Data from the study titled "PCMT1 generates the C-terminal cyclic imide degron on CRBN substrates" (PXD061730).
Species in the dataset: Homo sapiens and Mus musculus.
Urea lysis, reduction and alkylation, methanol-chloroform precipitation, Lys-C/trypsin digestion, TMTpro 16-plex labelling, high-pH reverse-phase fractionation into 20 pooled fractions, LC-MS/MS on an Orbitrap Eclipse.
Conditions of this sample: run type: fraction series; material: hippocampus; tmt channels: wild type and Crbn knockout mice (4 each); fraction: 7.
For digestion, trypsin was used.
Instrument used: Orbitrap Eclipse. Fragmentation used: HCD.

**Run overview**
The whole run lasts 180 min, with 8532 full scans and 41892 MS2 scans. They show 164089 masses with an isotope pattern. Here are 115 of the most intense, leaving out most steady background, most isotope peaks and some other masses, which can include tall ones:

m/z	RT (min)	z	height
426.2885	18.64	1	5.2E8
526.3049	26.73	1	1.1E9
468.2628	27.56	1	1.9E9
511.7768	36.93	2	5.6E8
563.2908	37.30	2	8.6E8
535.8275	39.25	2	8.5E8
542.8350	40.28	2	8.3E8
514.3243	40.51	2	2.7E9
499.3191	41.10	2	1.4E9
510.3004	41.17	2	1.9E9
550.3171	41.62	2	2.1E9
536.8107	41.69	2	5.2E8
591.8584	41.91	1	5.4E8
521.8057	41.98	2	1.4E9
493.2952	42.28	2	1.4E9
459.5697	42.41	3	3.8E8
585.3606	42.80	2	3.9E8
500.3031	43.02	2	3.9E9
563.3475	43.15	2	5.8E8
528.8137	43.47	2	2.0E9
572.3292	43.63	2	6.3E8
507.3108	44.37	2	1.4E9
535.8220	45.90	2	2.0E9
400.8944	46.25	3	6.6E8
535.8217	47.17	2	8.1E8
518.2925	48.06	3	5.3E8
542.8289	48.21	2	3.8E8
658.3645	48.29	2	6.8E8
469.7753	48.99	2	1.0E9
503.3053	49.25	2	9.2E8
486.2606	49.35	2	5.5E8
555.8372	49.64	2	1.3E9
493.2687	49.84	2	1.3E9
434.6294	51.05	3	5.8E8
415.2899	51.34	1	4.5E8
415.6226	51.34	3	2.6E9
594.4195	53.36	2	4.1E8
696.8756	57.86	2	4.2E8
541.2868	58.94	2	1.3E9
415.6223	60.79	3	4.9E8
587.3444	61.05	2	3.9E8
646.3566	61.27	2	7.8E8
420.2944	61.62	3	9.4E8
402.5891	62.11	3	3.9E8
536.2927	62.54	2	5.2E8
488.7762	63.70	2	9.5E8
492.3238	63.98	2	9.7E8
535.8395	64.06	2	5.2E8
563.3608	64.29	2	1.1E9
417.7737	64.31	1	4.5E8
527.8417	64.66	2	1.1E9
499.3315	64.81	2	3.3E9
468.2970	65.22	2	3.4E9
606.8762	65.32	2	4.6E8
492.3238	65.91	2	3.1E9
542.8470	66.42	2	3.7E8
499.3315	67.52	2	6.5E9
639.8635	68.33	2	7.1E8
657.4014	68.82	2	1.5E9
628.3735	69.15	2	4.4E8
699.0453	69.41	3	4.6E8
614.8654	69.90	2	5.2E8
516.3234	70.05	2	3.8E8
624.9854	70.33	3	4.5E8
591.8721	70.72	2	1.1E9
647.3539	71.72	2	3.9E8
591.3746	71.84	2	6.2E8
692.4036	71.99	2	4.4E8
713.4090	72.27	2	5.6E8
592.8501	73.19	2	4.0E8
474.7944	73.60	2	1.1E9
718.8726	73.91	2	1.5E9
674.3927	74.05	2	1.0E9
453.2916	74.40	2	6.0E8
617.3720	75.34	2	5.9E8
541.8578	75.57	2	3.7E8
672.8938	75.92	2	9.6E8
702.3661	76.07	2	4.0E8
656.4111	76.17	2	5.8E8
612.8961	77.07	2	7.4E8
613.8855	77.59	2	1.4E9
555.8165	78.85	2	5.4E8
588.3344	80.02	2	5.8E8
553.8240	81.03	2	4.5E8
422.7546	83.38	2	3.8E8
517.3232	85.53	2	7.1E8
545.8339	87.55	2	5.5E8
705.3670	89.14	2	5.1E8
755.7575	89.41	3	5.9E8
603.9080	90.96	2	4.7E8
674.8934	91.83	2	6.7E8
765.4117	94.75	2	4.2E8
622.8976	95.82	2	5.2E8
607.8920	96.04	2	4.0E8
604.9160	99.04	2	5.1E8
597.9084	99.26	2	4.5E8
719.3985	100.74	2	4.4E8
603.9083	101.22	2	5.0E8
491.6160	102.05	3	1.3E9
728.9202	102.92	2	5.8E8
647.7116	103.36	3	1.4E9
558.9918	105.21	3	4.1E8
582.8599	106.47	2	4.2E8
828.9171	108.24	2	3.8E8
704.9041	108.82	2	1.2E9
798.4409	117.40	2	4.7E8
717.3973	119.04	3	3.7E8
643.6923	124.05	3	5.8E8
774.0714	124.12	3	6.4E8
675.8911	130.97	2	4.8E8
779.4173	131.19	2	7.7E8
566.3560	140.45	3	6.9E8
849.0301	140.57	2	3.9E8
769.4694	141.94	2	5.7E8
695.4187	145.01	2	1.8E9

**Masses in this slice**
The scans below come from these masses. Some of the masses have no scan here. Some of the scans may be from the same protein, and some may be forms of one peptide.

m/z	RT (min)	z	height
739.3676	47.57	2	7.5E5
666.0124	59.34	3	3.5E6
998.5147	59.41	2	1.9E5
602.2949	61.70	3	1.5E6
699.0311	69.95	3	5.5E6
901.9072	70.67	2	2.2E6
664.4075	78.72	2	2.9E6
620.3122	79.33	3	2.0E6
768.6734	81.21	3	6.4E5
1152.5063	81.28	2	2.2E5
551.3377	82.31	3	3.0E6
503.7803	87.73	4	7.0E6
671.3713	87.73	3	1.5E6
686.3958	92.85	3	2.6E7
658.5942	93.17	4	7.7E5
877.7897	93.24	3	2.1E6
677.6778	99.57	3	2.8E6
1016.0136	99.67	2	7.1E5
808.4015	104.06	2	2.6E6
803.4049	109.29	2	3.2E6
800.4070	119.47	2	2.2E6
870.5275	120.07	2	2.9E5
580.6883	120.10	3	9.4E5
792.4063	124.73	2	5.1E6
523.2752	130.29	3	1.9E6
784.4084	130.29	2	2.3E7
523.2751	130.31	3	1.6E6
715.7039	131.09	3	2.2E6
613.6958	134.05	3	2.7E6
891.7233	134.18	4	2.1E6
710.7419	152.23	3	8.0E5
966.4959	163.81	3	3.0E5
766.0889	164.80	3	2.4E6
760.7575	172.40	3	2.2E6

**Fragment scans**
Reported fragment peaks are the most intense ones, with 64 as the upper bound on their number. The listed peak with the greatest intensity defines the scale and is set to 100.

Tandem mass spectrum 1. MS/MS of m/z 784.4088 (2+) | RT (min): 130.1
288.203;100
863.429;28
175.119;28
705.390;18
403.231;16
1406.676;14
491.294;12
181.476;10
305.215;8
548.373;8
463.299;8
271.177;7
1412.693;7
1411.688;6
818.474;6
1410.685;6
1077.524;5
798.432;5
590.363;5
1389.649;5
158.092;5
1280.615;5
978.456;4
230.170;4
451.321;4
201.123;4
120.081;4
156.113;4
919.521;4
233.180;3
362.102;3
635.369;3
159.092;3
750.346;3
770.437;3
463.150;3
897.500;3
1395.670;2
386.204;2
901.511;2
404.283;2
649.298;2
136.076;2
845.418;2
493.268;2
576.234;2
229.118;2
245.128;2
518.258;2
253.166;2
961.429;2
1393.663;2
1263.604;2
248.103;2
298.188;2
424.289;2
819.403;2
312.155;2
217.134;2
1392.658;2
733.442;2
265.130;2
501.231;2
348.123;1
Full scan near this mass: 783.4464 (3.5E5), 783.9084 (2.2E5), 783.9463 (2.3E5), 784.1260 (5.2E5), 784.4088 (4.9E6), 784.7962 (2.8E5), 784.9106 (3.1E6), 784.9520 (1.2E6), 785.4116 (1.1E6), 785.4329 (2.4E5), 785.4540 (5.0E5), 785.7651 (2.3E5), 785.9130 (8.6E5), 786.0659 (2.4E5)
Peak identities: y1 +R at 175.119, y2 +I at 288.203, y3 +D at 403.231, y4 +D at 518.258, y5 +M at 649.298, y6 +T at 750.346, y7 +L at 863.429, y8 +D at 978.456, y9 +V at 1077.524, b1 +[TMTpro]-W at 491.294, b2 +V at 590.363, b3 +D at 705.390, b4 +L at 818.474, b5 +T at 919.521, b8 +MDD at 1280.615, y1-NH3 at 158.092, y2-NH3 at 271.177, y3-NH3 at 386.204, y4-NH3 at 501.231, y7-H2O at 845.418, y8-NH3 at 961.429, b5-H2O at 901.511, a1 at 463.299, int. DL-CO at 201.123, int. DL at 229.118, int. TMD at 348.123, int. MDD at 362.102, int. TMDD at 463.150, immonium W at 159.092, whole tag at 305.215
Interpretation: [TMTpro]-WVDLTMDDIR
Confidence in the match: very high

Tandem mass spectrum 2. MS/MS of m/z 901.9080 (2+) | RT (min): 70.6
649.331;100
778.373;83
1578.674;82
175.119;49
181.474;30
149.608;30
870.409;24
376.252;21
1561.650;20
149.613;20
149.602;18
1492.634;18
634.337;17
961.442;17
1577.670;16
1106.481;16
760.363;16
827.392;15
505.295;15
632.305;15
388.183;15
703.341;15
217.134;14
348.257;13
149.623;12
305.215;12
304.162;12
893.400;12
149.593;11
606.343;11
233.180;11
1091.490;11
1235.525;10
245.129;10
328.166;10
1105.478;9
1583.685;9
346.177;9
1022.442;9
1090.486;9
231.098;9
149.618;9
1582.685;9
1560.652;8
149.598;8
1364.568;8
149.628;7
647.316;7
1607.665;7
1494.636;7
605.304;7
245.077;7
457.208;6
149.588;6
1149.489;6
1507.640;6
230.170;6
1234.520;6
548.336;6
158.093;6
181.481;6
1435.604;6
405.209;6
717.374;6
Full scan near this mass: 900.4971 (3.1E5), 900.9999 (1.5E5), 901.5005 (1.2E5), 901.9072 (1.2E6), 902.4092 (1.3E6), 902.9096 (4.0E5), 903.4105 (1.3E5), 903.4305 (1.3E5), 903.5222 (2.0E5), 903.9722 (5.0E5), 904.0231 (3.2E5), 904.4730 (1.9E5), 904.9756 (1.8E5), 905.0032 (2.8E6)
Peak identities: y1 +R at 175.119, y2 +E at 304.162, y3 +T at 405.209, y5 +PF at 649.331, y6 +E at 778.373, y7 +D at 893.400, y8 +E at 1022.442, b1 +[TMTpro]-A at 376.252, b2 +E at 505.295, b3 +E at 634.337, y1-NH3 at 158.093, y3-NH3 at 388.183, y5-NH3 at 632.305, y6-H2O at 760.363, y9-CH4SO at 1105.478, y10-CH4SO at 1234.520, b4-CH4SO at 717.374, b6-CH4SO at 961.442, b7-CH4SO at 1090.486, a1 at 348.257, a3 at 606.343, int. PFT-H2O at 328.166, int. PFT at 346.177, whole tag at 305.215, b7-CH4SO M+1 at 1091.490
Interpretation: [TMTpro]-AEEM[Oxidation]EDEPFTER
Confidence in the match: very high

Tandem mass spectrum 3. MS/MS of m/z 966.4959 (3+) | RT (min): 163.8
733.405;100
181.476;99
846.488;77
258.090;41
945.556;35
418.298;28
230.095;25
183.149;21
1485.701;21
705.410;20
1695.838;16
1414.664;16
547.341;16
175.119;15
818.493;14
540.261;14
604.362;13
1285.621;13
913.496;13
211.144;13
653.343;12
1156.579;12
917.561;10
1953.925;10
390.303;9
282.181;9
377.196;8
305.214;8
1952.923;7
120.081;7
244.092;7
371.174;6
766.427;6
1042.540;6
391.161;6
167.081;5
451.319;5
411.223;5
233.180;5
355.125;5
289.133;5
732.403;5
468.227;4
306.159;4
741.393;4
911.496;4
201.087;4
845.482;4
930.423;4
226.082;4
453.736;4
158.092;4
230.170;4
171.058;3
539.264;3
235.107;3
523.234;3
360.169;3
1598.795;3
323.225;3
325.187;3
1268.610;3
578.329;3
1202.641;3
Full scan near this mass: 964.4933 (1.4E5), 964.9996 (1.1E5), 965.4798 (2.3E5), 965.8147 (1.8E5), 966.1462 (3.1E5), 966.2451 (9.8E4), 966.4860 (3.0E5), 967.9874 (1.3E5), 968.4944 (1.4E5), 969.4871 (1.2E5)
Peak identities: y1 +R at 175.119, y2 +M at 306.159, y3 +A at 377.196, y4 +Y at 540.261, y5 +L at 653.343, y6 +I at 766.427, y7 +F at 913.496, y8 +E at 1042.540, y9 +N at 1156.579, y10 +E at 1285.621, y11 +E at 1414.664, y12 +A at 1485.701, y13 +L at 1598.795, y14 +P at 1695.838, y16 +PC[Carbamidomethyl] at 1952.923, b1 +[TMTpro]-L at 418.298, b2 +E at 547.341, b3 +G at 604.362, b4 +E at 733.405, b5 +L at 846.488, b6 +V at 945.556, b8 +PC[Carbamidomethyl] at 1202.641, y1-NH3 at 158.092, y2-NH3 at 289.133, y3-NH3 at 360.169, y4-NH3 at 523.234, a1 at 390.303, a4 at 705.410, a5 at 818.493, a6 at 917.561, int. PL-CO at 183.149, int. AE at 201.087, int. PL at 211.144, int. EN-H2O at 226.082, int. PC[Carbamidomethyl]-CO at 230.095, int. YA at 235.107, int. EN at 244.092, int. PC[Carbamidomethyl] at 258.090, int. PLA at 282.181, int. C[Carbamidomethyl]PL at 371.174, int. NEF at 391.161, int. PLAE at 411.223, int. PC[Carbamidomethyl]PL at 468.227, int. PC[Carbamidomethyl]PLA at 539.264, immonium F at 120.081, whole tag at 305.214, y16 M+1 at 1953.925
Interpretation: [TMTpro]-LEGELVPC[Carbamidomethyl]PLAEENEFILYAMR
Confidence in the match: very high

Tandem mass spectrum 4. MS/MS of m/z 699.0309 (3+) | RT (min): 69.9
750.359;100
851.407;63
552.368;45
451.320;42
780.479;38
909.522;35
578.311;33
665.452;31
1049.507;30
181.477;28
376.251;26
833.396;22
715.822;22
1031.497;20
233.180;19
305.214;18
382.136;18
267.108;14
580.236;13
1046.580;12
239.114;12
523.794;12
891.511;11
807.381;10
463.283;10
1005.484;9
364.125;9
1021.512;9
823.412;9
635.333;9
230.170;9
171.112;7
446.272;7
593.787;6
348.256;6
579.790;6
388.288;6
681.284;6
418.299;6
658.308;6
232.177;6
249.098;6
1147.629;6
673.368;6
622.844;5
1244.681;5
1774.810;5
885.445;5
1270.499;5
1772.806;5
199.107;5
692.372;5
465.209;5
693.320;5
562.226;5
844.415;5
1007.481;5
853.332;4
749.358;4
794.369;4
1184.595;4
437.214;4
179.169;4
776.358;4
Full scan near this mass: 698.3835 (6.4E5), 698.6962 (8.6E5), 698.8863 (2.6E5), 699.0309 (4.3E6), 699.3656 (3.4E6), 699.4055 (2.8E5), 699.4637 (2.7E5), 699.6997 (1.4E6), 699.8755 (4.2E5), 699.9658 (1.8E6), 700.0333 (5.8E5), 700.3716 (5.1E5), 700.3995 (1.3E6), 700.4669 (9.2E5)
Peak identities: y1 +K[TMTpro] at 451.320, y2 +T at 552.368, y3 +L at 665.452, y4 +D at 780.479, y5 +E at 909.522, y6 +H at 1046.580, y6++ at 523.794, y7 +T at 1147.629, y8 +P at 1244.681, y8++ at 622.844, y9++ +T at 673.368, b1 +[TMTpro]-A at 376.251, b2 +S at 463.283, b3 +N[Deamidated] at 578.311, b4 +G at 635.333, b5 +D at 750.359, b6 +T at 851.407, b8 +PT at 1049.507, b9++ +H at 593.787, b10++ +E at 658.308, b11++ +D at 715.822, y5-H2O at 891.511, b6-H2O at 833.396, b8-H2O at 1031.497, a1 at 348.256, a6 at 823.412, a8 at 1021.512, int. TP-CO at 171.112, int. TP at 199.107, int. TH at 239.114, int. HE-H2O at 249.098, int. HE at 267.108, int. HED-H2O at 364.125, int. HED at 382.136, int. TPTH at 437.214, int. PTHE at 465.209, int. PTHED at 580.236, int. PTHEDL at 693.320, whole tag at 305.214
Interpretation: [TMTpro]-ASN[Deamidated]GDTPTHEDLTK[TMTpro]
Confidence in the match: very high

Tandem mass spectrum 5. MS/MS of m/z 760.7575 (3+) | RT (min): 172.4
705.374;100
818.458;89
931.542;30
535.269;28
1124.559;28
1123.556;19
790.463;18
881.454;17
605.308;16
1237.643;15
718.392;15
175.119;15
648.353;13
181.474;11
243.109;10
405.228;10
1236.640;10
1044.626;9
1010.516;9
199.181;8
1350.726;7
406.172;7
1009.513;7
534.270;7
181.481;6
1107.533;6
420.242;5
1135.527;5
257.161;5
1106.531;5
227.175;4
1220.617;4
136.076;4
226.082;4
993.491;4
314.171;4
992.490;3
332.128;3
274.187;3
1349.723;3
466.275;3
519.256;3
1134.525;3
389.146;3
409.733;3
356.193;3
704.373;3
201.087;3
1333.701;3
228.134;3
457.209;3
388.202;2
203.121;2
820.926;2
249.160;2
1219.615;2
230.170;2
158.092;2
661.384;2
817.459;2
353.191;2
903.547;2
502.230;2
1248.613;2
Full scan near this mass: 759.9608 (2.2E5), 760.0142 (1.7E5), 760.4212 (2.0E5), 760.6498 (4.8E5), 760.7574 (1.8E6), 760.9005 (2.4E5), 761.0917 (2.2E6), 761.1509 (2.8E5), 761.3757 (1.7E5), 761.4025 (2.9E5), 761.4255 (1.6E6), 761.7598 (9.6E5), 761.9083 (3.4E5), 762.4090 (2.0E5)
Peak identities: y1 +R at 175.119, y2 +V at 274.187, y3 +M at 405.228, y4 +E at 534.270, y5 +A at 605.308, y6 +I at 718.392, y7 +Y at 881.454, y8 +Q at 1009.513, y9 +N at 1123.556, y10 +I at 1236.640, y11 +L at 1349.723, b1 +[TMTpro]-D at 420.242, b2 +D at 535.269, b3 +I at 648.353, b4 +G at 705.374, b5 +I at 818.458, b6 +I at 931.542, b7 +L at 1044.626, y1-NH3 at 158.092, y2-NH3 at 257.161, y3-NH3 at 388.202, y8-NH3 at 992.490, y9-NH3 at 1106.531, y10-NH3 at 1219.615, a5 at 790.463, a6 at 903.547, int. II-CO at 199.181, int. AE at 201.087, int. II at 227.175, int. IN at 228.134, int. NQ at 243.109, int. IAE at 314.171, int. AEM at 332.128, int. INQ at 356.193, int. NQY at 406.172, int. INQY at 519.256, immonium Y at 136.076, y8-NH3 M+1 at 993.491, y9-NH3 M+1 at 1107.533
Interpretation: [TMTpro]-DDIGIILINQYIAEMVR
Confidence in the match: very high

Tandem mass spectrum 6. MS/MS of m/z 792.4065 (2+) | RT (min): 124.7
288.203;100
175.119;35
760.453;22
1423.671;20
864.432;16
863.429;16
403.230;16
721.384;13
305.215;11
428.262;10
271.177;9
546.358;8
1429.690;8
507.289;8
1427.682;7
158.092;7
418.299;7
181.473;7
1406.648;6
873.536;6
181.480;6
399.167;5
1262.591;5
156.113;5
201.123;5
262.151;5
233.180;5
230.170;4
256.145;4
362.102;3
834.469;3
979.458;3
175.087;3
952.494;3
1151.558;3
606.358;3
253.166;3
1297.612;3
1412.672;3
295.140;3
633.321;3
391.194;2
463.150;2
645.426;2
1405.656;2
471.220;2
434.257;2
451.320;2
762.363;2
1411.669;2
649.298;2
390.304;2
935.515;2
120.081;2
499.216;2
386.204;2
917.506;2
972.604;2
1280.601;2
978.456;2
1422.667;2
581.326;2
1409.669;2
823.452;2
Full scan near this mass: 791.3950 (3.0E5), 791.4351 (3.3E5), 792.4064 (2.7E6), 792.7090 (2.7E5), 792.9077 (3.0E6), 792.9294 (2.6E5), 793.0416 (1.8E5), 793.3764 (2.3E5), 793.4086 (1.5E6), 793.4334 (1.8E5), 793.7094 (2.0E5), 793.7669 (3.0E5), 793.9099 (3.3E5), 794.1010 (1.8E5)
Relative to scan 1, this peptide measures about 16.00 Da heavier. The peaks in common include scan 1's y1, y2, y3, y5, y7 and y8. Moved by the same mass: scan 1's b1 to 507.289, b2 to 606.358, b3 to 721.384, b4 to 834.469, b5 to 935.515.
Peak identities: y1 +R at 175.119, y2 +I at 288.203, y3 +D at 403.230, y5 +MD at 649.298, y7 +LT at 863.429, y8 +D at 978.456, b1 +[TMTpro]-W[Oxidation] at 507.289, b2 +V at 606.358, b3 +D at 721.384, b4 +L at 834.469, b5 +T at 935.515, y1-NH3 at 158.092, y2-NH3 at 271.177, y3-NH3 at 386.204, b5-H2O at 917.506, int. MDD at 362.102, int. TMDD at 463.150, whole tag at 305.215, y7 M+1 at 864.432
Interpretation: [TMTpro]-W[Oxidation]VDLTMDDIR
Confidence in the match: high

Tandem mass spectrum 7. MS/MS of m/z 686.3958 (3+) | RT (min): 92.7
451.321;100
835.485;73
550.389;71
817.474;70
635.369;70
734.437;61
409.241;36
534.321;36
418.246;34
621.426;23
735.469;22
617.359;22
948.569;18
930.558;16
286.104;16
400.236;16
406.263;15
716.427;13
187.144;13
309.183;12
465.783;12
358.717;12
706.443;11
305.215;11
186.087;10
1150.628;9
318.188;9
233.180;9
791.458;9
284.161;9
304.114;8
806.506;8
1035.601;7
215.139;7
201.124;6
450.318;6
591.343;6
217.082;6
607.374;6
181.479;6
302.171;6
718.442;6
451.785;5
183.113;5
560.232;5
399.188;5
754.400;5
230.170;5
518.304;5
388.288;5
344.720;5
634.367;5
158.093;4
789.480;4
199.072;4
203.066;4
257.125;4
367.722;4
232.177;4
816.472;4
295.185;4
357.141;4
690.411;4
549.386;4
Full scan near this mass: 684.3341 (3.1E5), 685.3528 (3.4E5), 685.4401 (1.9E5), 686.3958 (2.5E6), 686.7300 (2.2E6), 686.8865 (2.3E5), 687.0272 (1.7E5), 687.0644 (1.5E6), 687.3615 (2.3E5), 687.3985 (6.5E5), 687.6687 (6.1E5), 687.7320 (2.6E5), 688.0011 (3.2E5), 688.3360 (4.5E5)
Peak identities: y1 +K[TMTpro] at 451.321, y2 +V at 550.389, y3 +A at 621.426, y4 +N at 735.469, y5 +A at 806.506, b1 +[TMTpro]-T at 406.263, b2 +Q at 534.321, b3 +T at 635.369, b4 +V at 734.437, b5 +T at 835.485, b6 +I at 948.569, b7 +S at 1035.601, b8 +D at 1150.628, y4-NH3 at 718.442, y5-NH3 at 789.480, b3-H2O at 617.359, b4-H2O at 716.427, b5-H2O at 817.474, b6-H2O at 930.558, a3 at 607.374, a4 at 706.443, int. AN-CO at 158.093, int. TV-H2O at 183.113, int. AN at 186.087, int. TI-CO at 187.144, int. DT-H2O at 199.072, int. TV at 201.124, int. SD at 203.066, int. TI at 215.139, int. DT at 217.082, int. ANA at 257.125, int. TVT-H2O at 284.161, int. SDT-H2O at 286.104, int. TVT at 302.171, int. SDT at 304.114, whole tag at 305.215
Interpretation: [TMTpro]-TQTVTISDTANAVK[TMTpro]
Confidence in the match: very high

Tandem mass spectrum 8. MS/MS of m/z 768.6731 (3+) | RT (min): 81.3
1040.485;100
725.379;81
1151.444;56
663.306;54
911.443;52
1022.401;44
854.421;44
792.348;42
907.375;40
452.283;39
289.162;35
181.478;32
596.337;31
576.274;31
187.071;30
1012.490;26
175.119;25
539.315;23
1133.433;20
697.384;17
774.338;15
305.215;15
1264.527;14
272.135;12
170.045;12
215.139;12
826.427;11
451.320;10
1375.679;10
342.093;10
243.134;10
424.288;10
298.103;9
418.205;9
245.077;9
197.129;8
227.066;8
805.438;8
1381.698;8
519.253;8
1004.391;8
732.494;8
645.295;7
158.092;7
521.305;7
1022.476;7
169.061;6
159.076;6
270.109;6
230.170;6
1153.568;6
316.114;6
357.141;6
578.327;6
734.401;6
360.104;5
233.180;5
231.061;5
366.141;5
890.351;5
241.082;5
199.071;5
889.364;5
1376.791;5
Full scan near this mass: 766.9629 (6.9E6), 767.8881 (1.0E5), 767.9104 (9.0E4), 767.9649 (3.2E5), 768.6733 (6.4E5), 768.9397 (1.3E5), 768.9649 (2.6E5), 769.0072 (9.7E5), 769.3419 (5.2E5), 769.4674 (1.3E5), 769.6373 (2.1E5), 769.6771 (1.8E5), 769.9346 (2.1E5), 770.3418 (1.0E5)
Peak identities: y1 +R at 175.119, y2 +N at 289.162, y3 +E at 418.205, y4 +T at 519.253, y5 +G at 576.274, y6 +S at 663.306, y7 +E at 792.348, y8 +D at 907.375, y9 +D at 1022.401, y10 +E at 1151.444, y11 +I at 1264.527, b1 +[TMTpro]-F at 452.283, b2 +S at 539.315, b3 +G at 596.337, b4 +E at 725.379, b5 +E at 854.421, b6 +G at 911.443, b7 +E at 1040.485, b8 +I at 1153.568, y1-NH3 at 158.092, y2-NH3 at 272.135, y6-H2O at 645.295, y7-H2O at 774.338, y8-H2O at 889.364, y8-NH3 at 890.351, y9-H2O at 1004.391, y10-H2O at 1133.433, b2-H2O at 521.305, b3-H2O at 578.327, b7-H2O at 1022.476, a1 at 424.288, a4 at 697.384, a5 at 826.427, a7 at 1012.490, int. GT at 159.076, int. GE-H2O at 169.061, int. GE at 187.071, int. EI-CO at 215.139, int. ED-H2O at 227.066, int. DD at 231.061, int. EI at 243.134, int. ED at 245.077, int. GEE-H2O at 298.103, int. GEE at 316.114, int. EDD-H2O at 342.093, int. EDD at 360.104, whole tag at 305.215
Interpretation: [TMTpro]-FSGEEGEIEDDESGTENR
Confidence in the match: very high

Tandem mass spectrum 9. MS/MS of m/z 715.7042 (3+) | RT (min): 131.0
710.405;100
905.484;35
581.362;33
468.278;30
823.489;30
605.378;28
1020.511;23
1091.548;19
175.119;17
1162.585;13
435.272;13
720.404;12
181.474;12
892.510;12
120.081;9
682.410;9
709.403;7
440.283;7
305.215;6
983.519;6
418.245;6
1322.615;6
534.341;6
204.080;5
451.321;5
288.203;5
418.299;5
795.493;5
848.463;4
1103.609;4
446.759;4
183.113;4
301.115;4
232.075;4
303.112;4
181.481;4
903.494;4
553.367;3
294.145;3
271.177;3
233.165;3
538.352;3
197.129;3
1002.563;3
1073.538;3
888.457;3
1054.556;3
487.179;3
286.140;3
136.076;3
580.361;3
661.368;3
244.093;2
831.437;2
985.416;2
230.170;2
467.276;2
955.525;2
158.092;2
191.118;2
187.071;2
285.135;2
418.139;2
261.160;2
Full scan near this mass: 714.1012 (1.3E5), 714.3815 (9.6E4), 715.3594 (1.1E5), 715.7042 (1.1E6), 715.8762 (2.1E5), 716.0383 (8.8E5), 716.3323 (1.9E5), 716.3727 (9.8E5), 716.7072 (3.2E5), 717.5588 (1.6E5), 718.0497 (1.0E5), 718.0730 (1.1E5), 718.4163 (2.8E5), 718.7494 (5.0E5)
Peak identities: y1 +R at 175.119, y2 +L at 288.203, y3 +F at 435.272, y4 +V at 534.341, y5 +A at 605.378, y6 +D at 720.404, y7 +Q at 848.463, y8 +G at 905.484, y9 +D at 1020.511, y10 +A at 1091.548, y11 +A at 1162.585, y12 +C[Carbamidomethyl] at 1322.615, b1 +[TMTpro]-Y at 468.278, b2 +L at 581.362, b3 +E at 710.405, b4 +I at 823.489, b5 +C[Carbamidomethyl] at 983.519, b6 +A at 1054.556, y1-NH3 at 158.092, y2-NH3 at 271.177, y3-NH3 at 418.245, y7-NH3 at 831.437, y8-NH3 at 888.457, y10-H2O at 1073.538, a1 at 440.283, a2 at 553.367, a3 at 682.410, a4 at 795.493, a5 at 955.525, int. AD at 187.071, int. C[Carbamidomethyl]A-CO at 204.080, int. C[Carbamidomethyl]A at 232.075, int. FL-CO at 233.165, int. QD at 244.093, int. FL at 261.160, int. DAV at 286.140, int. DGQ at 301.115, int. C[Carbamidomethyl]AA at 303.112, int. C[Carbamidomethyl]AAD at 418.139, immonium F at 120.081, immonium Y at 136.076, whole tag at 305.215
Interpretation: [TMTpro]-YLEIC[Carbamidomethyl]AADGQDAVFLR
Confidence in the match: very high

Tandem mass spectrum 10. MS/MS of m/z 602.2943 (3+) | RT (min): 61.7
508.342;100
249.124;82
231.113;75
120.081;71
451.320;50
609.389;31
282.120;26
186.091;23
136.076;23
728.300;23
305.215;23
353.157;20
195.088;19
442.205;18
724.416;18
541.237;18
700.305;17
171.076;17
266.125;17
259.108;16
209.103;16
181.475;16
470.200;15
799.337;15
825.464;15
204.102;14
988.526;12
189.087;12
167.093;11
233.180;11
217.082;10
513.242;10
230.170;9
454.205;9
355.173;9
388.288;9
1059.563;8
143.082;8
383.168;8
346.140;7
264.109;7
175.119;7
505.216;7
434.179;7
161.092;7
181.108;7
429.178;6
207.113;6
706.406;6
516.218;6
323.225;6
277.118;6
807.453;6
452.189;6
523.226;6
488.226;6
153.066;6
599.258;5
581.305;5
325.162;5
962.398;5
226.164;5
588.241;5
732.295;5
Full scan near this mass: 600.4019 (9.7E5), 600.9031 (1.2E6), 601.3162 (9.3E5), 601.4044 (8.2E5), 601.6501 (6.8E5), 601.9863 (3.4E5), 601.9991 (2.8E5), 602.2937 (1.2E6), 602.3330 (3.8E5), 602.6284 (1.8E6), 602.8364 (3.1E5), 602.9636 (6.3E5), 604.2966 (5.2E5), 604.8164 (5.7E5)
Peak identities: nothing assigned
Interpretation: no reliable match

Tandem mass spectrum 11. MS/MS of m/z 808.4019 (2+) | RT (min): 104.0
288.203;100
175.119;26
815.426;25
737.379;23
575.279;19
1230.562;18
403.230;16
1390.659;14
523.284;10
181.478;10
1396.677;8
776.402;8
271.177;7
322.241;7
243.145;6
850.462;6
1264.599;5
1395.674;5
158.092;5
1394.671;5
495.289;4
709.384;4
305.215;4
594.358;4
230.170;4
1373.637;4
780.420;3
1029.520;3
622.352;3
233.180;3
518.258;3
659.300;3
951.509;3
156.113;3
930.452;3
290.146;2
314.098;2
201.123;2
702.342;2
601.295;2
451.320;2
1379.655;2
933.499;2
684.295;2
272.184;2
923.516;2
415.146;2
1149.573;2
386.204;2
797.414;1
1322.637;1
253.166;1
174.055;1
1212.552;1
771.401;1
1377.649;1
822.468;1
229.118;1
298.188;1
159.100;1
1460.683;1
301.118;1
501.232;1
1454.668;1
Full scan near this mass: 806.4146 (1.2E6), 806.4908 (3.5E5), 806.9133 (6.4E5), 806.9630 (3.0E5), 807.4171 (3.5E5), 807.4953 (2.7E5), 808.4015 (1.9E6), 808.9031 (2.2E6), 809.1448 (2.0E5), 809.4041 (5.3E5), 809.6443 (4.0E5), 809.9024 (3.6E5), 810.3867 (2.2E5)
Compared with scan 6, this peptide measures about 31.99 Da heavier. Shared peaks include scan 6's y1, y2 and y3.
Peak identities: y1 +R at 175.119, y2 +I at 288.203, y3 +D at 403.230, y4 +D at 518.258, b1 +[TMTpro]-W[Dioxidation] at 523.284, b2 +V at 622.352, b3 +D at 737.379, b4 +L at 850.462, b5 +T at 951.509, y1-NH3 at 158.092, y2-NH3 at 271.177, y3-NH3 at 386.204, y4-NH3 at 501.232, y5-CH4SO at 601.295, y6-CH4SO at 702.342, y7-CH4SO at 815.426, y8-CH4SO at 930.452, y9-CH4SO at 1029.520, b5-H2O at 933.499, b7-CH4SO at 1149.573, b8-CH4SO at 1264.599, a1 at 495.289, a2 at 594.358, a3 at 709.384, a4 at 822.468, a5 at 923.516, precursor-CH4SO++ at 776.402, int. DL-CO at 201.123, int. DL at 229.118, whole tag at 305.215
Interpretation: [TMTpro]-W[Dioxidation]VDLTM[Oxidation]DDIR
Confidence in the match: high

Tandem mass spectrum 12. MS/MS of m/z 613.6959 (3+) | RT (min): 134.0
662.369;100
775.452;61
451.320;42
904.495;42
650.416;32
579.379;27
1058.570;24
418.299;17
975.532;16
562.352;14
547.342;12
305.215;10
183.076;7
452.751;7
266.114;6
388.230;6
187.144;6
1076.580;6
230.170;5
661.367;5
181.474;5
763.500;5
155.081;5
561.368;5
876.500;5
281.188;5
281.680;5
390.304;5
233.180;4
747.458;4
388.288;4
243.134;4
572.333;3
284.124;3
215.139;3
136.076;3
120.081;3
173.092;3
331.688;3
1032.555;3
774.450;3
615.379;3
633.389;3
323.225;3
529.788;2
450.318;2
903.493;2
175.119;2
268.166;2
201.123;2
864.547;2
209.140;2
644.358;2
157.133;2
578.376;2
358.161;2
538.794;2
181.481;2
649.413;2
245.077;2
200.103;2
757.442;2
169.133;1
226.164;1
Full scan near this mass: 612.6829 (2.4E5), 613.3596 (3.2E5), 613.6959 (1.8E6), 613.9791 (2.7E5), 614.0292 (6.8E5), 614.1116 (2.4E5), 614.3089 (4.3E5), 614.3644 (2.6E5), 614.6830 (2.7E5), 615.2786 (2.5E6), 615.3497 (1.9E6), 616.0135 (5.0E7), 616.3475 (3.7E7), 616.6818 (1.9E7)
Peak identities: y1 +K[TMTpro] at 451.320, y1++ at 226.164, y2 +Q at 579.379, y3 +A at 650.416, y4 +L at 763.500, y5 +T at 864.547, b1 +[TMTpro]-I at 418.299, b2 +E at 547.342, b3 +D at 662.369, b4 +L at 775.452, b5 +E at 904.495, b6 +A at 975.532, b7 +T at 1076.580, y2-H2O at 561.368, y2-NH3 at 562.352, y2-NH3++ at 281.680, y3-NH3 at 633.389, b3-H2O at 644.358, b4-H2O at 757.442, b7-H2O at 1058.570, a1 at 390.304, a4 at 747.458, a5 at 876.500, int. AT-H2O at 155.081, int. AT at 173.092, int. TL-CO at 187.144, int. AQ at 200.103, int. TL at 215.139, int. LE at 243.134, int. ED at 245.077, int. EDL at 358.161, whole tag at 305.215
Interpretation: [TMTpro]-IEDLEATLAQK[TMTpro]
Confidence in the match: very high

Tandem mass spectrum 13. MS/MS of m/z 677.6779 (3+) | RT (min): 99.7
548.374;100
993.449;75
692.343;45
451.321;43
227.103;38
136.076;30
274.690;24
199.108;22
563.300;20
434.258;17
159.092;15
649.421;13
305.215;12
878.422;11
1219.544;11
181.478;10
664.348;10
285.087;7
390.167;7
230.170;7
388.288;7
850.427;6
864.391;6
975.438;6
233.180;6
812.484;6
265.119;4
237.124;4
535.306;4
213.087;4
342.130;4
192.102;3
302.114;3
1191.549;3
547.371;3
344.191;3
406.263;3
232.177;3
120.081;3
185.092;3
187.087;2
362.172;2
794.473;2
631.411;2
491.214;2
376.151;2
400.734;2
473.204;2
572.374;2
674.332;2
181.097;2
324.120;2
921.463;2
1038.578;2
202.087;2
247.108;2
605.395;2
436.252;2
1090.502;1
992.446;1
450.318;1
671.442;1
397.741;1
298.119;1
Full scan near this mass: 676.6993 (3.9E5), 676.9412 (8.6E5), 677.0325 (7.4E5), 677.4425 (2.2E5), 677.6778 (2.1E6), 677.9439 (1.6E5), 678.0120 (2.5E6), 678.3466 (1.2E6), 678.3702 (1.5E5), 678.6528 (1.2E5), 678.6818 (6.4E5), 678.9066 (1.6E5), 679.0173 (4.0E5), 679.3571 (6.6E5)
Peak identities: y1 +K[TMTpro] at 451.321, y2 +P at 548.374, y2++ at 274.690, y3 +T at 649.421, y4 +Y at 812.484, y6 +PE at 1038.578, b1 +[TMTpro]-E at 434.258, b2 +E at 563.300, b3 +E at 692.343, b4 +W at 878.422, b5 +D at 993.449, b6 +P at 1090.502, b7 +E at 1219.544, y3-H2O at 631.411, y4-H2O at 794.473, y4-H2O++ at 397.741, b3-H2O at 674.332, b5-H2O at 975.438, a1 at 406.263, a2 at 535.306, a3 at 664.348, a4 at 850.427, a7 at 1191.549, int. TP-H2O at 181.097, int. DP-CO at 185.092, int. TP at 199.108, int. DP at 213.087, int. PE at 227.103, int. YT-CO at 237.124, int. YT-H2O at 247.108, int. YT at 265.119, int. WD at 302.114, int. DPE-H2O at 324.120, int. DPE at 342.130, int. YTP at 362.172, int. PEY at 390.167, int. PEYT at 491.214, immonium Y at 136.076, immonium W at 159.092, whole tag at 305.215
Interpretation: [TMTpro]-EEEWDPEYTPK[TMTpro]
Confidence in the match: very high

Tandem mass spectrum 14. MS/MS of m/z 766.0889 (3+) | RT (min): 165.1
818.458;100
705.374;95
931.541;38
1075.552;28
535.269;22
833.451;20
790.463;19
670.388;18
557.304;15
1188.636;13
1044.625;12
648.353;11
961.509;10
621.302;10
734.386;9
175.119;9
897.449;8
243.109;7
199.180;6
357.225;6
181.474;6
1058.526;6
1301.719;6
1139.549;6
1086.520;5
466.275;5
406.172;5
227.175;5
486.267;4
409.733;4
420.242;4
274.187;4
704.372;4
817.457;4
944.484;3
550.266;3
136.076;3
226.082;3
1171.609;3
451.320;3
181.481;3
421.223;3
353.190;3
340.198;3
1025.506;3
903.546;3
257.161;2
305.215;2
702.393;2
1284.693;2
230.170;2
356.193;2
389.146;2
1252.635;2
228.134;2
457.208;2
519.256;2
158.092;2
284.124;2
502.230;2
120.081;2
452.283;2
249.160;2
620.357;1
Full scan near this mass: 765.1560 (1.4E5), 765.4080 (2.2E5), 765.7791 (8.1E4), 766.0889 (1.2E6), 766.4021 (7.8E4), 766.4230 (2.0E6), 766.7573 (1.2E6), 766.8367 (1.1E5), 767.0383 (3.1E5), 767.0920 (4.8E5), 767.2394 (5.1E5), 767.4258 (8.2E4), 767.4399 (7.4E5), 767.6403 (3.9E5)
Compared with scan 5, the neutral mass is about 15.99 Da heavier. The peaks in common include that scan's b2, b3, b4, b5, b6, b7, y1 and y2. Shifted by that mass: that scan's y3 to 421.223, y4 to 550.266, y5 to 621.302, y6 to 734.386, y7 to 897.449.
Peak identities: y1 +R at 175.119, y2 +V at 274.187, y3 +M[Oxidation] at 421.223, y4 +E at 550.266, y5 +A at 621.302, y6 +I at 734.386, y7 +Y at 897.449, y8 +Q at 1025.506, y9 +N at 1139.549, y10 +I at 1252.635, b1 +[TMTpro]-D at 420.242, b2 +D at 535.269, b3 +I at 648.353, b4 +G at 705.374, b5 +I at 818.458, b6 +I at 931.541, b7 +L at 1044.625, y1-NH3 at 158.092, y2-NH3 at 257.161, y3-CH4SO at 357.225, y4-CH4SO at 486.267, y5-CH4SO at 557.304, y6-CH4SO at 670.388, y7-CH4SO at 833.451, y8-CH4SO at 961.509, y9-CH4SO at 1075.552, y10-CH4SO at 1188.636, y11-CH4SO at 1301.719, a3 at 620.357, a5 at 790.463, a6 at 903.546, int. II-CO at 199.180, int. II at 227.175, int. IN at 228.134, int. NQ at 243.109, int. INQ at 356.193, int. NQY at 406.172, int. INQY at 519.256, immonium Y at 136.076, whole tag at 305.215
Interpretation: [TMTpro]-DDIGIILINQYIAEM[Oxidation]VR
Confidence in the match: very high

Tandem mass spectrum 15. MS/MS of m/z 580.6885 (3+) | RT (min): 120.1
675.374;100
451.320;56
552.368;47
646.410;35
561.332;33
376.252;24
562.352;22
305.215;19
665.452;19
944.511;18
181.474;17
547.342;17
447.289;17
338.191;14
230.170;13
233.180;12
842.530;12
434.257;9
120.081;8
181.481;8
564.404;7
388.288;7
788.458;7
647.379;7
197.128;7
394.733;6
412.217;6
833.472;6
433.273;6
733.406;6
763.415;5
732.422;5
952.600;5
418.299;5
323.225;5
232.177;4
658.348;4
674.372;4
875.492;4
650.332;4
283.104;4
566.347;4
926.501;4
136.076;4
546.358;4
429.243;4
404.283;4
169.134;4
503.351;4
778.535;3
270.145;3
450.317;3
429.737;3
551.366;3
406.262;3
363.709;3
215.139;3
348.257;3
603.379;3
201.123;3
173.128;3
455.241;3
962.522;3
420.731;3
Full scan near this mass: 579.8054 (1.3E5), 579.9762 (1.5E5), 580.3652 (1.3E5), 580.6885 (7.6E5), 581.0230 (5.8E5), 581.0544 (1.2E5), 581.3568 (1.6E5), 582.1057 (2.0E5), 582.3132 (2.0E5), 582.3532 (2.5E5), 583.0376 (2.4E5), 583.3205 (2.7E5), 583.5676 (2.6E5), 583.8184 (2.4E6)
Peak identities: y1 +K[TMTpro] at 451.320, y2 +T at 552.368, y3 +L at 665.452, y4 +L at 778.535, y6 +SS at 952.600, b1 +[TMTpro]-A at 376.252, b2 +A at 447.289, b3 +N at 561.332, b4 +N at 675.374, b5 +I at 788.458, b6 +S at 875.492, b7 +S at 962.522, b4-NH3 at 658.348, b7-H2O at 944.511, a1 at 348.257, a4 at 647.379, int. IS-CO at 173.128, int. LT-H2O at 197.128, int. IS at 201.123, int. LT at 215.139, whole tag at 305.215
Interpretation: [TMTpro]-AANNISSLLTK[TMTpro]
Confidence in the match: very high

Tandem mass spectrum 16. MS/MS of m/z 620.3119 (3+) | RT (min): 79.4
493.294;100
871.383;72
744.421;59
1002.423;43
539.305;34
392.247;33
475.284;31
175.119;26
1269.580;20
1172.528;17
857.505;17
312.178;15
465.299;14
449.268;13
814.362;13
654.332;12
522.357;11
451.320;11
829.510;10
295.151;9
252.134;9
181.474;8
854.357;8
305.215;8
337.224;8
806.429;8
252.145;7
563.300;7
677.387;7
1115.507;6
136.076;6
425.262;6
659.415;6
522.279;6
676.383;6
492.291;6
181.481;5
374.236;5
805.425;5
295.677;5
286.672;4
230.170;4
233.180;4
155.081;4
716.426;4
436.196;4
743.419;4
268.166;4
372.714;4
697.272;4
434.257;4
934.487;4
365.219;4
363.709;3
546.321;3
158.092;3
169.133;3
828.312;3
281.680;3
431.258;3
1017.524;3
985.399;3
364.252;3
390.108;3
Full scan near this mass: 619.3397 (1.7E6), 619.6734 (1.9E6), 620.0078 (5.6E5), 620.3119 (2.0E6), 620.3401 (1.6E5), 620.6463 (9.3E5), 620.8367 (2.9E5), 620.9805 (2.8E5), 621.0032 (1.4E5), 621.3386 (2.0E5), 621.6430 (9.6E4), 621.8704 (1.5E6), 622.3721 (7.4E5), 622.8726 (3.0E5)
Peak identities: y1 +R at 175.119, y2 +H at 312.178, y3 +I at 425.262, y4 +N at 539.305, y5 +D at 654.332, y6 +C[Carbamidomethyl] at 814.362, y7 +G at 871.383, y7++ at 436.196, y8 +M at 1002.423, y9 +L at 1115.507, y10 +G at 1172.528, y11 +P at 1269.580, b1 +[TMTpro]-S at 392.247, b2 +T at 493.294, b5 +PPG at 744.421, b6 +L at 857.505, y1-NH3 at 158.092, y2-NH3 at 295.151, y4-NH3 at 522.279, y7-NH3 at 854.357, y8-NH3 at 985.399, b2-H2O at 475.284, a1 at 364.252, a2 at 465.299, a5 at 716.426, a6 at 829.510, int. PG at 155.081, int. PPG at 252.134, int. PGL at 268.166, int. PPGL at 365.219, int. C[Carbamidomethyl]DN at 390.108, whole tag at 305.215
Interpretation: [TMTpro]-STPPGLMGC[Carbamidomethyl]DNIHR
Confidence in the match: very high

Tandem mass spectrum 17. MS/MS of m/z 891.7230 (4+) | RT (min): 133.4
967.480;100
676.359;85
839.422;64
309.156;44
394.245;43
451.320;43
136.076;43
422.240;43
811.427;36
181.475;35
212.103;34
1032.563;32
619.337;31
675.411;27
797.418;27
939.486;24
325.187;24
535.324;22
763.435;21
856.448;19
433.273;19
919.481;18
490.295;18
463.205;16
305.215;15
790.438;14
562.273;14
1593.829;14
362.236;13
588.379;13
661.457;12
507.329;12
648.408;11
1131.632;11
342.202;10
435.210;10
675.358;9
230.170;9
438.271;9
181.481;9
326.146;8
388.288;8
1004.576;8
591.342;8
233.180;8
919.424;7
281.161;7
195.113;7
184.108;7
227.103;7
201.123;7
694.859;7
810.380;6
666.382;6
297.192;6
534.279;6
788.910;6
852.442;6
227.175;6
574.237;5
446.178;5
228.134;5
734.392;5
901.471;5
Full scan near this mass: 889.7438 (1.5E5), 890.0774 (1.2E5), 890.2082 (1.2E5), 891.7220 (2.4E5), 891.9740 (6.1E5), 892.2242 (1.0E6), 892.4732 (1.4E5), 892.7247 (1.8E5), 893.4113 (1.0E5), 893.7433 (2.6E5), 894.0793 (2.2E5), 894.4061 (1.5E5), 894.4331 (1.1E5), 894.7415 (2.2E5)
Peak identities: y1 +K[TMTpro] at 451.320, y2 +H at 588.379, y3 +S at 675.411, y4 +D at 790.438, y5 +E at 919.481, y6 +I at 1032.563, y7 +V at 1131.632, y12 at 1593.829, y12++ at 797.418, b1 +[TMTpro]-G at 362.236, b2 +A at 433.273, b3 +G at 490.295, b4 +E at 619.337, b5 +G at 676.359, b6 +Y at 839.422, b7 +Q at 967.480, y5-H2O at 901.471, y12-NH3++ at 788.910, y13-H2O++ at 852.442, a4 at 591.342, a6 at 811.427, a7 at 939.486, int. PN-CO at 184.108, int. PP at 195.113, int. PN at 212.103, int. II at 227.175, int. NI at 228.134, int. PPN at 309.156, int. PNI at 325.187, int. PGGN at 326.146, int. ILD at 342.202, int. PPNI at 422.240, int. PNII at 438.271, int. PGGNH at 463.205, int. PPNII at 535.324, int. PGGNHV at 562.273, int. PPNIIL at 648.408, int. PNIILD at 666.382, immonium Y at 136.076, whole tag at 305.215
Interpretation: [TMTpro]-GAGEGYQPPNIILDIQPGGNHVIEDSHK[TMTpro]
Confidence in the match: very high

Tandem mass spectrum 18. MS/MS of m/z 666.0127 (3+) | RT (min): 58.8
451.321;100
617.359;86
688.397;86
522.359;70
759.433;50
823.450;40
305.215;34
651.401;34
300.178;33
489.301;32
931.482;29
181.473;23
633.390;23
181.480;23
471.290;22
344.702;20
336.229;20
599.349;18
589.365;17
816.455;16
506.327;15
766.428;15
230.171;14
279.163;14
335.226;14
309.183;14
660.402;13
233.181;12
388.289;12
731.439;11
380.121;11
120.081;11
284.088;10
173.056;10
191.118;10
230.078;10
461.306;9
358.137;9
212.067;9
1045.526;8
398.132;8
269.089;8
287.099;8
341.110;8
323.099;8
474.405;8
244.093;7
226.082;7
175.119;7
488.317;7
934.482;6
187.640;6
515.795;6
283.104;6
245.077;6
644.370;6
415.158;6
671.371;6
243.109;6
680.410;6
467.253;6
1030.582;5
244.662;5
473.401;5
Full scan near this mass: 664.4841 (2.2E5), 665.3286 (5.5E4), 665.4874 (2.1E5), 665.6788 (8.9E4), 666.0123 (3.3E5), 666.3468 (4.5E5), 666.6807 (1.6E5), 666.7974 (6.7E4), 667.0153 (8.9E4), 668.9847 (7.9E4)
Peak identities: y1 +K[TMTpro] at 451.321, y2 +A at 522.359, y3 +E at 651.401, y4 +D at 766.428, y5 +G at 823.450, b2 +[TMTpro]-PS at 489.301, b3 +Q at 617.359, b4 +A at 688.397, b5 +A at 759.433, b6 +G at 816.455, b7 +D at 931.482, b8 +N at 1045.526, y3-H2O at 633.390, y6-NH3 at 934.482, y6-H2O++ at 467.253, b2-H2O at 471.290, b3-H2O at 599.349, b4-NH3 at 671.371, a2 at 461.306, a3 at 589.365, a4 at 660.402, a5 at 731.439, int. GD at 173.056, int. DN at 230.078, int. NQ at 243.109, int. AGD at 244.093, int. DE at 245.077, int. GDN at 287.099, int. DNQ at 358.137, int. GDNQ at 415.158, whole tag at 305.215
Interpretation: [TMTpro]-PSQAAGDNQGDEAK[TMTpro]
Confidence in the match: very high

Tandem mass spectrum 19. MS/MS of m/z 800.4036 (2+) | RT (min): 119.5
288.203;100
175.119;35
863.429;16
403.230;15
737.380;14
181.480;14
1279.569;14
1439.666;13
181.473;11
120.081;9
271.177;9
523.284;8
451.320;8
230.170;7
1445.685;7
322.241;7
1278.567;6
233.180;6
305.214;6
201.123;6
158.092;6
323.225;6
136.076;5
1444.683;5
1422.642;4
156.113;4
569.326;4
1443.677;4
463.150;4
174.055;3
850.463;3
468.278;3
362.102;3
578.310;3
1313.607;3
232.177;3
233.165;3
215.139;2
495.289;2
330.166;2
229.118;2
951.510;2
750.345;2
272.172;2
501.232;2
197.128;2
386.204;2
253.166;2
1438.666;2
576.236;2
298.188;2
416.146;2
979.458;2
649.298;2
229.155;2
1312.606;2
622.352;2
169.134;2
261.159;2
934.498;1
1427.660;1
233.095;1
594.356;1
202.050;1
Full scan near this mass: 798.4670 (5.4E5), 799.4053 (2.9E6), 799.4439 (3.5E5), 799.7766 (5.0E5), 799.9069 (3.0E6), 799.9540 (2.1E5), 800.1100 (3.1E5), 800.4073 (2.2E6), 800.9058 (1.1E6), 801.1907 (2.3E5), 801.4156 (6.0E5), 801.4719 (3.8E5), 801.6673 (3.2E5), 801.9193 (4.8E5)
Against scan 11, the neutral mass is about 16.00 Da lighter. Recurring here: that scan's b1, b2, b3, b4, b5, y1, y2 and y3.
Peak identities: y1 +R at 175.119, y2 +I at 288.203, y3 +D at 403.230, y5 +MD at 649.298, y6 +T at 750.345, y7 +L at 863.429, b1 +[TMTpro]-W[Dioxidation] at 523.284, b2 +V at 622.352, b3 +D at 737.380, b4 +L at 850.463, b5 +T at 951.510, b8 +MDD at 1312.606, y1-NH3 at 158.092, y2-NH3 at 271.177, y3-NH3 at 386.204, y4-NH3 at 501.232, a1 at 495.289, a2 at 594.356, int. LT-H2O at 197.128, int. DL-CO at 201.123, int. LT at 215.139, int. DL at 229.118, int. TM at 233.095, int. DLT at 330.166, int. MDD at 362.102, int. TMDD at 463.150, whole tag at 305.214
Interpretation: [TMTpro]-W[Dioxidation]VDLTMDDIR
Confidence in the match: high

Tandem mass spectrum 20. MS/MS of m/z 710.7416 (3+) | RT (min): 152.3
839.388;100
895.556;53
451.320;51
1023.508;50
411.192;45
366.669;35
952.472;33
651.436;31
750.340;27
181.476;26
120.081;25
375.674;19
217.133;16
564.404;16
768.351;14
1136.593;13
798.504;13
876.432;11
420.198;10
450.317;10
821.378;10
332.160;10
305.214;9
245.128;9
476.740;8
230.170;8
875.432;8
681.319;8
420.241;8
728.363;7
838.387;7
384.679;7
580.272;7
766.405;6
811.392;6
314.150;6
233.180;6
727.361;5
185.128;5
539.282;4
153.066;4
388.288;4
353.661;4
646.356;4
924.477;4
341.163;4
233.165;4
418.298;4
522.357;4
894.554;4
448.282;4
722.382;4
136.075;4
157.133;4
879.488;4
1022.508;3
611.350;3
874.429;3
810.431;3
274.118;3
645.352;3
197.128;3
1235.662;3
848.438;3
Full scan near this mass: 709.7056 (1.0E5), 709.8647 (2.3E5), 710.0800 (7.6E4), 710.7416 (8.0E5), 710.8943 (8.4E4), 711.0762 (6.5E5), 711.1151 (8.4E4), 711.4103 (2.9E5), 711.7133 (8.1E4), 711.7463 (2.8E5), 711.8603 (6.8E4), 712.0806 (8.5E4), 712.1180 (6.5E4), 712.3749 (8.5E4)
Peak identities: y1 +K[TMTpro] at 451.320, y2 +I at 564.404, y3 +S at 651.436, y4 +F at 798.504, y5 +P at 895.556, y5++ at 448.282, b1 +[TMTpro]-D at 420.241, b2 +C[Carbamidomethyl] at 580.272, b3 +T at 681.319, b4 +S at 768.351, b5 +A at 839.388, b6 +L at 952.472, b7 +A at 1023.508, b8 +L at 1136.593, b9 +V at 1235.662, b4-H2O at 750.340, b5-H2O at 821.378, a5 at 811.392, a6 at 924.477, int. AL-CO at 157.133, int. AL at 185.128, int. VP at 197.128, int. PF-CO at 217.133, int. PF at 245.128, int. PFS-H2O at 314.150, int. PFS at 332.160, immonium F at 120.081, whole tag at 305.214
Interpretation: [TMTpro]-DC[Carbamidomethyl]TSALALVPFSIK[TMTpro]
Confidence in the match: very high

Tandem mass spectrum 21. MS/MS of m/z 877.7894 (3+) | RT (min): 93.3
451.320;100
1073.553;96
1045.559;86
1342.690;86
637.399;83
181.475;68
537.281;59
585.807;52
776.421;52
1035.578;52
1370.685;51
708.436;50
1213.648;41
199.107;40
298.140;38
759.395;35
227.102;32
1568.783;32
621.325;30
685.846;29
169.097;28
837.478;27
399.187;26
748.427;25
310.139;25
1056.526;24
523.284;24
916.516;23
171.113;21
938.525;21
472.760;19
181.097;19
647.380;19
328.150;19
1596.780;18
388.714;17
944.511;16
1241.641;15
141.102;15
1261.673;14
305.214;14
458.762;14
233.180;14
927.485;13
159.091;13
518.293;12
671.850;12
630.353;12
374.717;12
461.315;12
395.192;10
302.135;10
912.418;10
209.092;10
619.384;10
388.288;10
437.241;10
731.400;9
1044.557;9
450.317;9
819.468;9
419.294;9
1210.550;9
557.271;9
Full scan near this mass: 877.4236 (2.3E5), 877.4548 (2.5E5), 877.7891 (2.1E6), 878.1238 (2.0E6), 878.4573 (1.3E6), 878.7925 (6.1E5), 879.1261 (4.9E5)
Peak identities: y1 +K[TMTpro] at 451.320, y2 +W at 637.399, y3 +A at 708.436, y4 +E at 837.478, y5 +T at 938.525, y6 +P at 1035.578, y6++ at 518.293, y8 +PE at 1261.673, b1 +[TMTpro]-R at 461.315, b3 +GE at 647.380, b4 +E at 776.421, b4++ at 388.714, b5++ +P at 437.241, b6 +A at 944.511, b6++ at 472.760, b7 +E at 1073.553, b7++ at 537.281, b8++ +P at 585.807, b9 +A at 1241.641, b9++ at 621.325, b10 +E at 1370.685, b10++ at 685.846, b12 +PE at 1596.780, y4-H2O at 819.468, b3-NH3 at 630.353, b4-NH3 at 759.395, b6-NH3 at 927.485, b7-NH3 at 1056.526, a3 at 619.384, a4 at 748.427, a6 at 916.516, a7 at 1045.559, a9 at 1213.648, a10 at 1342.690, a12 at 1568.783, int. PA-CO at 141.102, int. PA at 169.097, int. PT-CO at 171.113, int. PT-H2O at 181.097, int. PT at 199.107, int. EP-H2O at 209.092, int. EP at 227.102, int. EPA at 298.140, int. TEA at 302.135, int. EPT-H2O at 310.139, int. EPT at 328.150, int. PAEP at 395.192, int. PTEA at 399.187, immonium W at 159.091, whole tag at 305.214
Interpretation: [TMTpro]-RGEEPAEPAEPEPTEAWK[TMTpro]
Confidence in the match: very high

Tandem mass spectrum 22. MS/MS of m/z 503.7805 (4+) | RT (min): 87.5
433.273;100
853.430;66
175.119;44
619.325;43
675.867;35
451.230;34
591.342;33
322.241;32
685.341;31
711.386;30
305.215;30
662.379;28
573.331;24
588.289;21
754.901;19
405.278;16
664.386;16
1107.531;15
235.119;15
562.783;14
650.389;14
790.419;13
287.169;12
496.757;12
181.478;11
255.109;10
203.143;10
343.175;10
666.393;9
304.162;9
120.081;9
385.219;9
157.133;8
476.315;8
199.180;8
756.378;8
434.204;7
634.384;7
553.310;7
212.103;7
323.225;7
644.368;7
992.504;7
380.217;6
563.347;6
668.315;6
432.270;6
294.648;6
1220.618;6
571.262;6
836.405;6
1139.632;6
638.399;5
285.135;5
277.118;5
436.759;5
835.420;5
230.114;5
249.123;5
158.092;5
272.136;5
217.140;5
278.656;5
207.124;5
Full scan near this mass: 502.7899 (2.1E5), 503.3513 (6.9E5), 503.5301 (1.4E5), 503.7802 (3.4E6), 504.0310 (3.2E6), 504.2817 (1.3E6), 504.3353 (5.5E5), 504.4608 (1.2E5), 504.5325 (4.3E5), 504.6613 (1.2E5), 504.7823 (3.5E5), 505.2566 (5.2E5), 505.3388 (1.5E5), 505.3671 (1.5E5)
Peak identities: y1 +R at 175.119, y2 +E at 304.162, y3 +F at 451.230, y4 +H at 588.289, y4++ at 294.648, y5 +P at 685.341, y5++ at 343.175, y6 +A at 756.378, y7 +P at 853.430, y9++ +DR at 562.783, y10++ +I at 619.325, y11++ +L at 675.867, y12++ +A at 711.386, y13++ +S at 754.901, y14++ +A at 790.419, b1 +[TMTpro]-Q at 433.273, b3 +AS at 591.342, b4 +A at 662.379, b10++ at 664.386, y1-NH3 at 158.092, y3-NH3 at 434.204, y4-NH3 at 571.262, y5-NH3 at 668.315, y7-H2O at 835.420, y7-NH3 at 836.405, y8-NH3 at 992.504, y8-NH3++ at 496.757, y9-NH3 at 1107.531, y10-NH3 at 1220.618, b3-H2O at 573.331, b4-H2O at 644.368, a1 at 405.278, a2 at 476.315, a3 at 563.347, a4 at 634.384, int. PH-CO at 207.124, int. ASA-H2O at 212.103, int. ASA at 230.114, int. PH at 235.119, int. FE-CO at 249.123, int. DR at 272.136, int. FE at 277.118, int. HF at 285.135, int. IDR at 385.219, immonium F at 120.081, whole tag at 305.215
Interpretation: [TMTpro]-QASALIDRPAPHFER
Confidence in the match: very high

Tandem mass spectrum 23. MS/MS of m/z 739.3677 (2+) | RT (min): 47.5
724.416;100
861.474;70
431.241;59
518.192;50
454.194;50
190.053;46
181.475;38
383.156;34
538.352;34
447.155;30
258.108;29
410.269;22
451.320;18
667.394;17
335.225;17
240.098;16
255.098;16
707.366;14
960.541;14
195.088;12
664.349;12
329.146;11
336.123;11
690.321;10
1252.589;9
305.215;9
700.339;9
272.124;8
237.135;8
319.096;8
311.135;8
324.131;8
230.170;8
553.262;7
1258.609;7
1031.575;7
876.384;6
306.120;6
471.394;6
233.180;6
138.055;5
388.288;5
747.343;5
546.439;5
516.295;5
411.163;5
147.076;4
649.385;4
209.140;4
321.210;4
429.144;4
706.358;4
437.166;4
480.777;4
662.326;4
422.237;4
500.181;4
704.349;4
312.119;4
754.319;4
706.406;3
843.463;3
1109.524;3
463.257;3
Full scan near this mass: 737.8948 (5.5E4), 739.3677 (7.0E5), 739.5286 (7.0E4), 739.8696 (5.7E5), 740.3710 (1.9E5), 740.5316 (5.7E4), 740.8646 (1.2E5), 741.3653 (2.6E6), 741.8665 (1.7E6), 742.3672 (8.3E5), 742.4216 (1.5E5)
Peak identities: y1 +K[TMTpro] at 451.320, y2 +S at 538.352, y3 +E at 667.394, y4 +G at 724.416, y5 +H at 861.474, y5++ at 431.241, y6 +V at 960.541, y6++ at 480.777, y7 +A at 1031.575, y7++ at 516.295, b1 +[Acetyl]-M[Oxidation] at 190.053, b2 +E at 319.096, b3 +Q at 447.155, b4 +A at 518.192, b6 +VH at 754.319, y3-H2O at 649.385, y4-H2O at 706.406, y5-H2O at 843.463, y5-H2O++ at 422.237, b2-CH4SO at 255.098, b3-CH4SO at 383.156, b3-H2O at 429.144, b4-CH4SO at 454.194, b4-H2O at 500.181, b5-CH4SO at 553.262, b6-CH4SO at 690.321, b7-CH4SO at 747.343, b8-CH4SO at 876.384, precursor-CH4SO++ at 707.366, int. HG at 195.088, int. VH-CO at 209.140, int. VH at 237.135, int. EQ-H2O at 240.098, int. EQ at 258.108, int. HGE-H2O at 306.120, int. EQA-H2O at 311.135, int. HGE at 324.131, int. EQA at 329.146, int. HGES at 411.163, whole tag at 305.215
Interpretation: [Acetyl]-M[Oxidation]EQAVHGESK[TMTpro]
Confidence in the match: very high

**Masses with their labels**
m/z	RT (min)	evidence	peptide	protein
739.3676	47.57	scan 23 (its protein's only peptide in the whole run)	[Acetyl]-M[Oxidation]EQAVHGESK[TMTpro]	Nsdhl (rests on one peptide)
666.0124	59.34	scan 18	[TMTpro]-PSQAAGDNQGDEAK[TMTpro]	Thrap3
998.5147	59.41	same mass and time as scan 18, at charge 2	[TMTpro]-PSQAAGDNQGDEAK[TMTpro]	Thrap3
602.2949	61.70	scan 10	unknown	-
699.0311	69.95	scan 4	[TMTpro]-ASN[Deamidated]GDTPTHEDLTK[TMTpro]	Epb41
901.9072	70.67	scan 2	[TMTpro]-AEEM[Oxidation]EDEPFTER	Thrap3
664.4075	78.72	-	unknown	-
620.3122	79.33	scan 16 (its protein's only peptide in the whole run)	[TMTpro]-STPPGLMGC[Carbamidomethyl]DNIHR	Arhgap32 (rests on one peptide)
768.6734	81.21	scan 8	[TMTpro]-FSGEEGEIEDDESGTENR	Thrap3
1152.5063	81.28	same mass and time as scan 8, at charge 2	[TMTpro]-FSGEEGEIEDDESGTENR	Thrap3
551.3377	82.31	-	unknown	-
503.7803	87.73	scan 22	[TMTpro]-QASALIDRPAPHFER	Epb41
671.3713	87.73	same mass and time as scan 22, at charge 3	[TMTpro]-QASALIDRPAPHFER	Epb41
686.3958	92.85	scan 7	[TMTpro]-TQTVTISDTANAVK[TMTpro]	Epb41
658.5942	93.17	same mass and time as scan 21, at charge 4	[TMTpro]-RGEEPAEPAEPEPTEAWK[TMTpro]	Epb41
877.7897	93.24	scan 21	[TMTpro]-RGEEPAEPAEPEPTEAWK[TMTpro]	Epb41
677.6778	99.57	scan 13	[TMTpro]-EEEWDPEYTPK[TMTpro]	Thrap3 (or a close relative)
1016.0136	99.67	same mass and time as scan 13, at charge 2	[TMTpro]-EEEWDPEYTPK[TMTpro]	Thrap3 (or a close relative)
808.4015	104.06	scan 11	[TMTpro]-W[Dioxidation]VDLTM[Oxidation]DDIR	Pitpna
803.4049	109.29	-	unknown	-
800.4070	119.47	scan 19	[TMTpro]-W[Dioxidation]VDLTMDDIR	Pitpna
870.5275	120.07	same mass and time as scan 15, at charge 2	[TMTpro]-AANNISSLLTK[TMTpro]	Thumpd3
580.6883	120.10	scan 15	[TMTpro]-AANNISSLLTK[TMTpro]	Thumpd3
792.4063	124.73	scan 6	[TMTpro]-W[Oxidation]VDLTMDDIR	Pitpna
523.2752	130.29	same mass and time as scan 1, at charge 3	[TMTpro]-WVDLTMDDIR	Pitpna
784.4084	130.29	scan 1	[TMTpro]-WVDLTMDDIR	Pitpna
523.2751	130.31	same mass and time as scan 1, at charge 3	[TMTpro]-WVDLTMDDIR	Pitpna
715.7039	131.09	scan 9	[TMTpro]-YLEIC[Carbamidomethyl]AADGQDAVFLR	Snta1
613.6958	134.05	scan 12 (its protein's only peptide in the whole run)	[TMTpro]-IEDLEATLAQK[TMTpro]	JAKMIP2 (rests on one peptide)
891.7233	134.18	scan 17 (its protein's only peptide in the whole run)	[TMTpro]-GAGEGYQPPNIILDIQPGGNHVIEDSHK[TMTpro]	Prepl (rests on one peptide)
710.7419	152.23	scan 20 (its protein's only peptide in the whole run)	[TMTpro]-DC[Carbamidomethyl]TSALALVPFSIK[TMTpro]	Tomm34 (rests on one peptide)
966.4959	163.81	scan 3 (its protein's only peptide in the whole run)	[TMTpro]-LEGELVPC[Carbamidomethyl]PLAEENEFILYAMR	Sorl1 (rests on one peptide)
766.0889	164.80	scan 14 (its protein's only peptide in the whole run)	[TMTpro]-DDIGIILINQYIAEM[Oxidation]VR	Atp6v1f (rests on one peptide)
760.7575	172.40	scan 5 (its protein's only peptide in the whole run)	[TMTpro]-DDIGIILINQYIAEMVR	Atp6v1f (rests on one peptide)

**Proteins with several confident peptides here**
- Scans 2, 8, 13 and 18: 4 peptides of Thyroid hormone receptor-associated protein 3 (Thrap3, Q569Z6). These scans cover residues 189-202, 482-493, 862-872 and 923-940 of its 951 residues. 1 of the peptides could also come from a close relative.
- Scans 4, 7, 21 and 22: 4 peptides of Protein 4.1 (Epb41, P48193). These scans cover residues 57-70, 520-534, 592-609 and 728-741 of its 858 residues.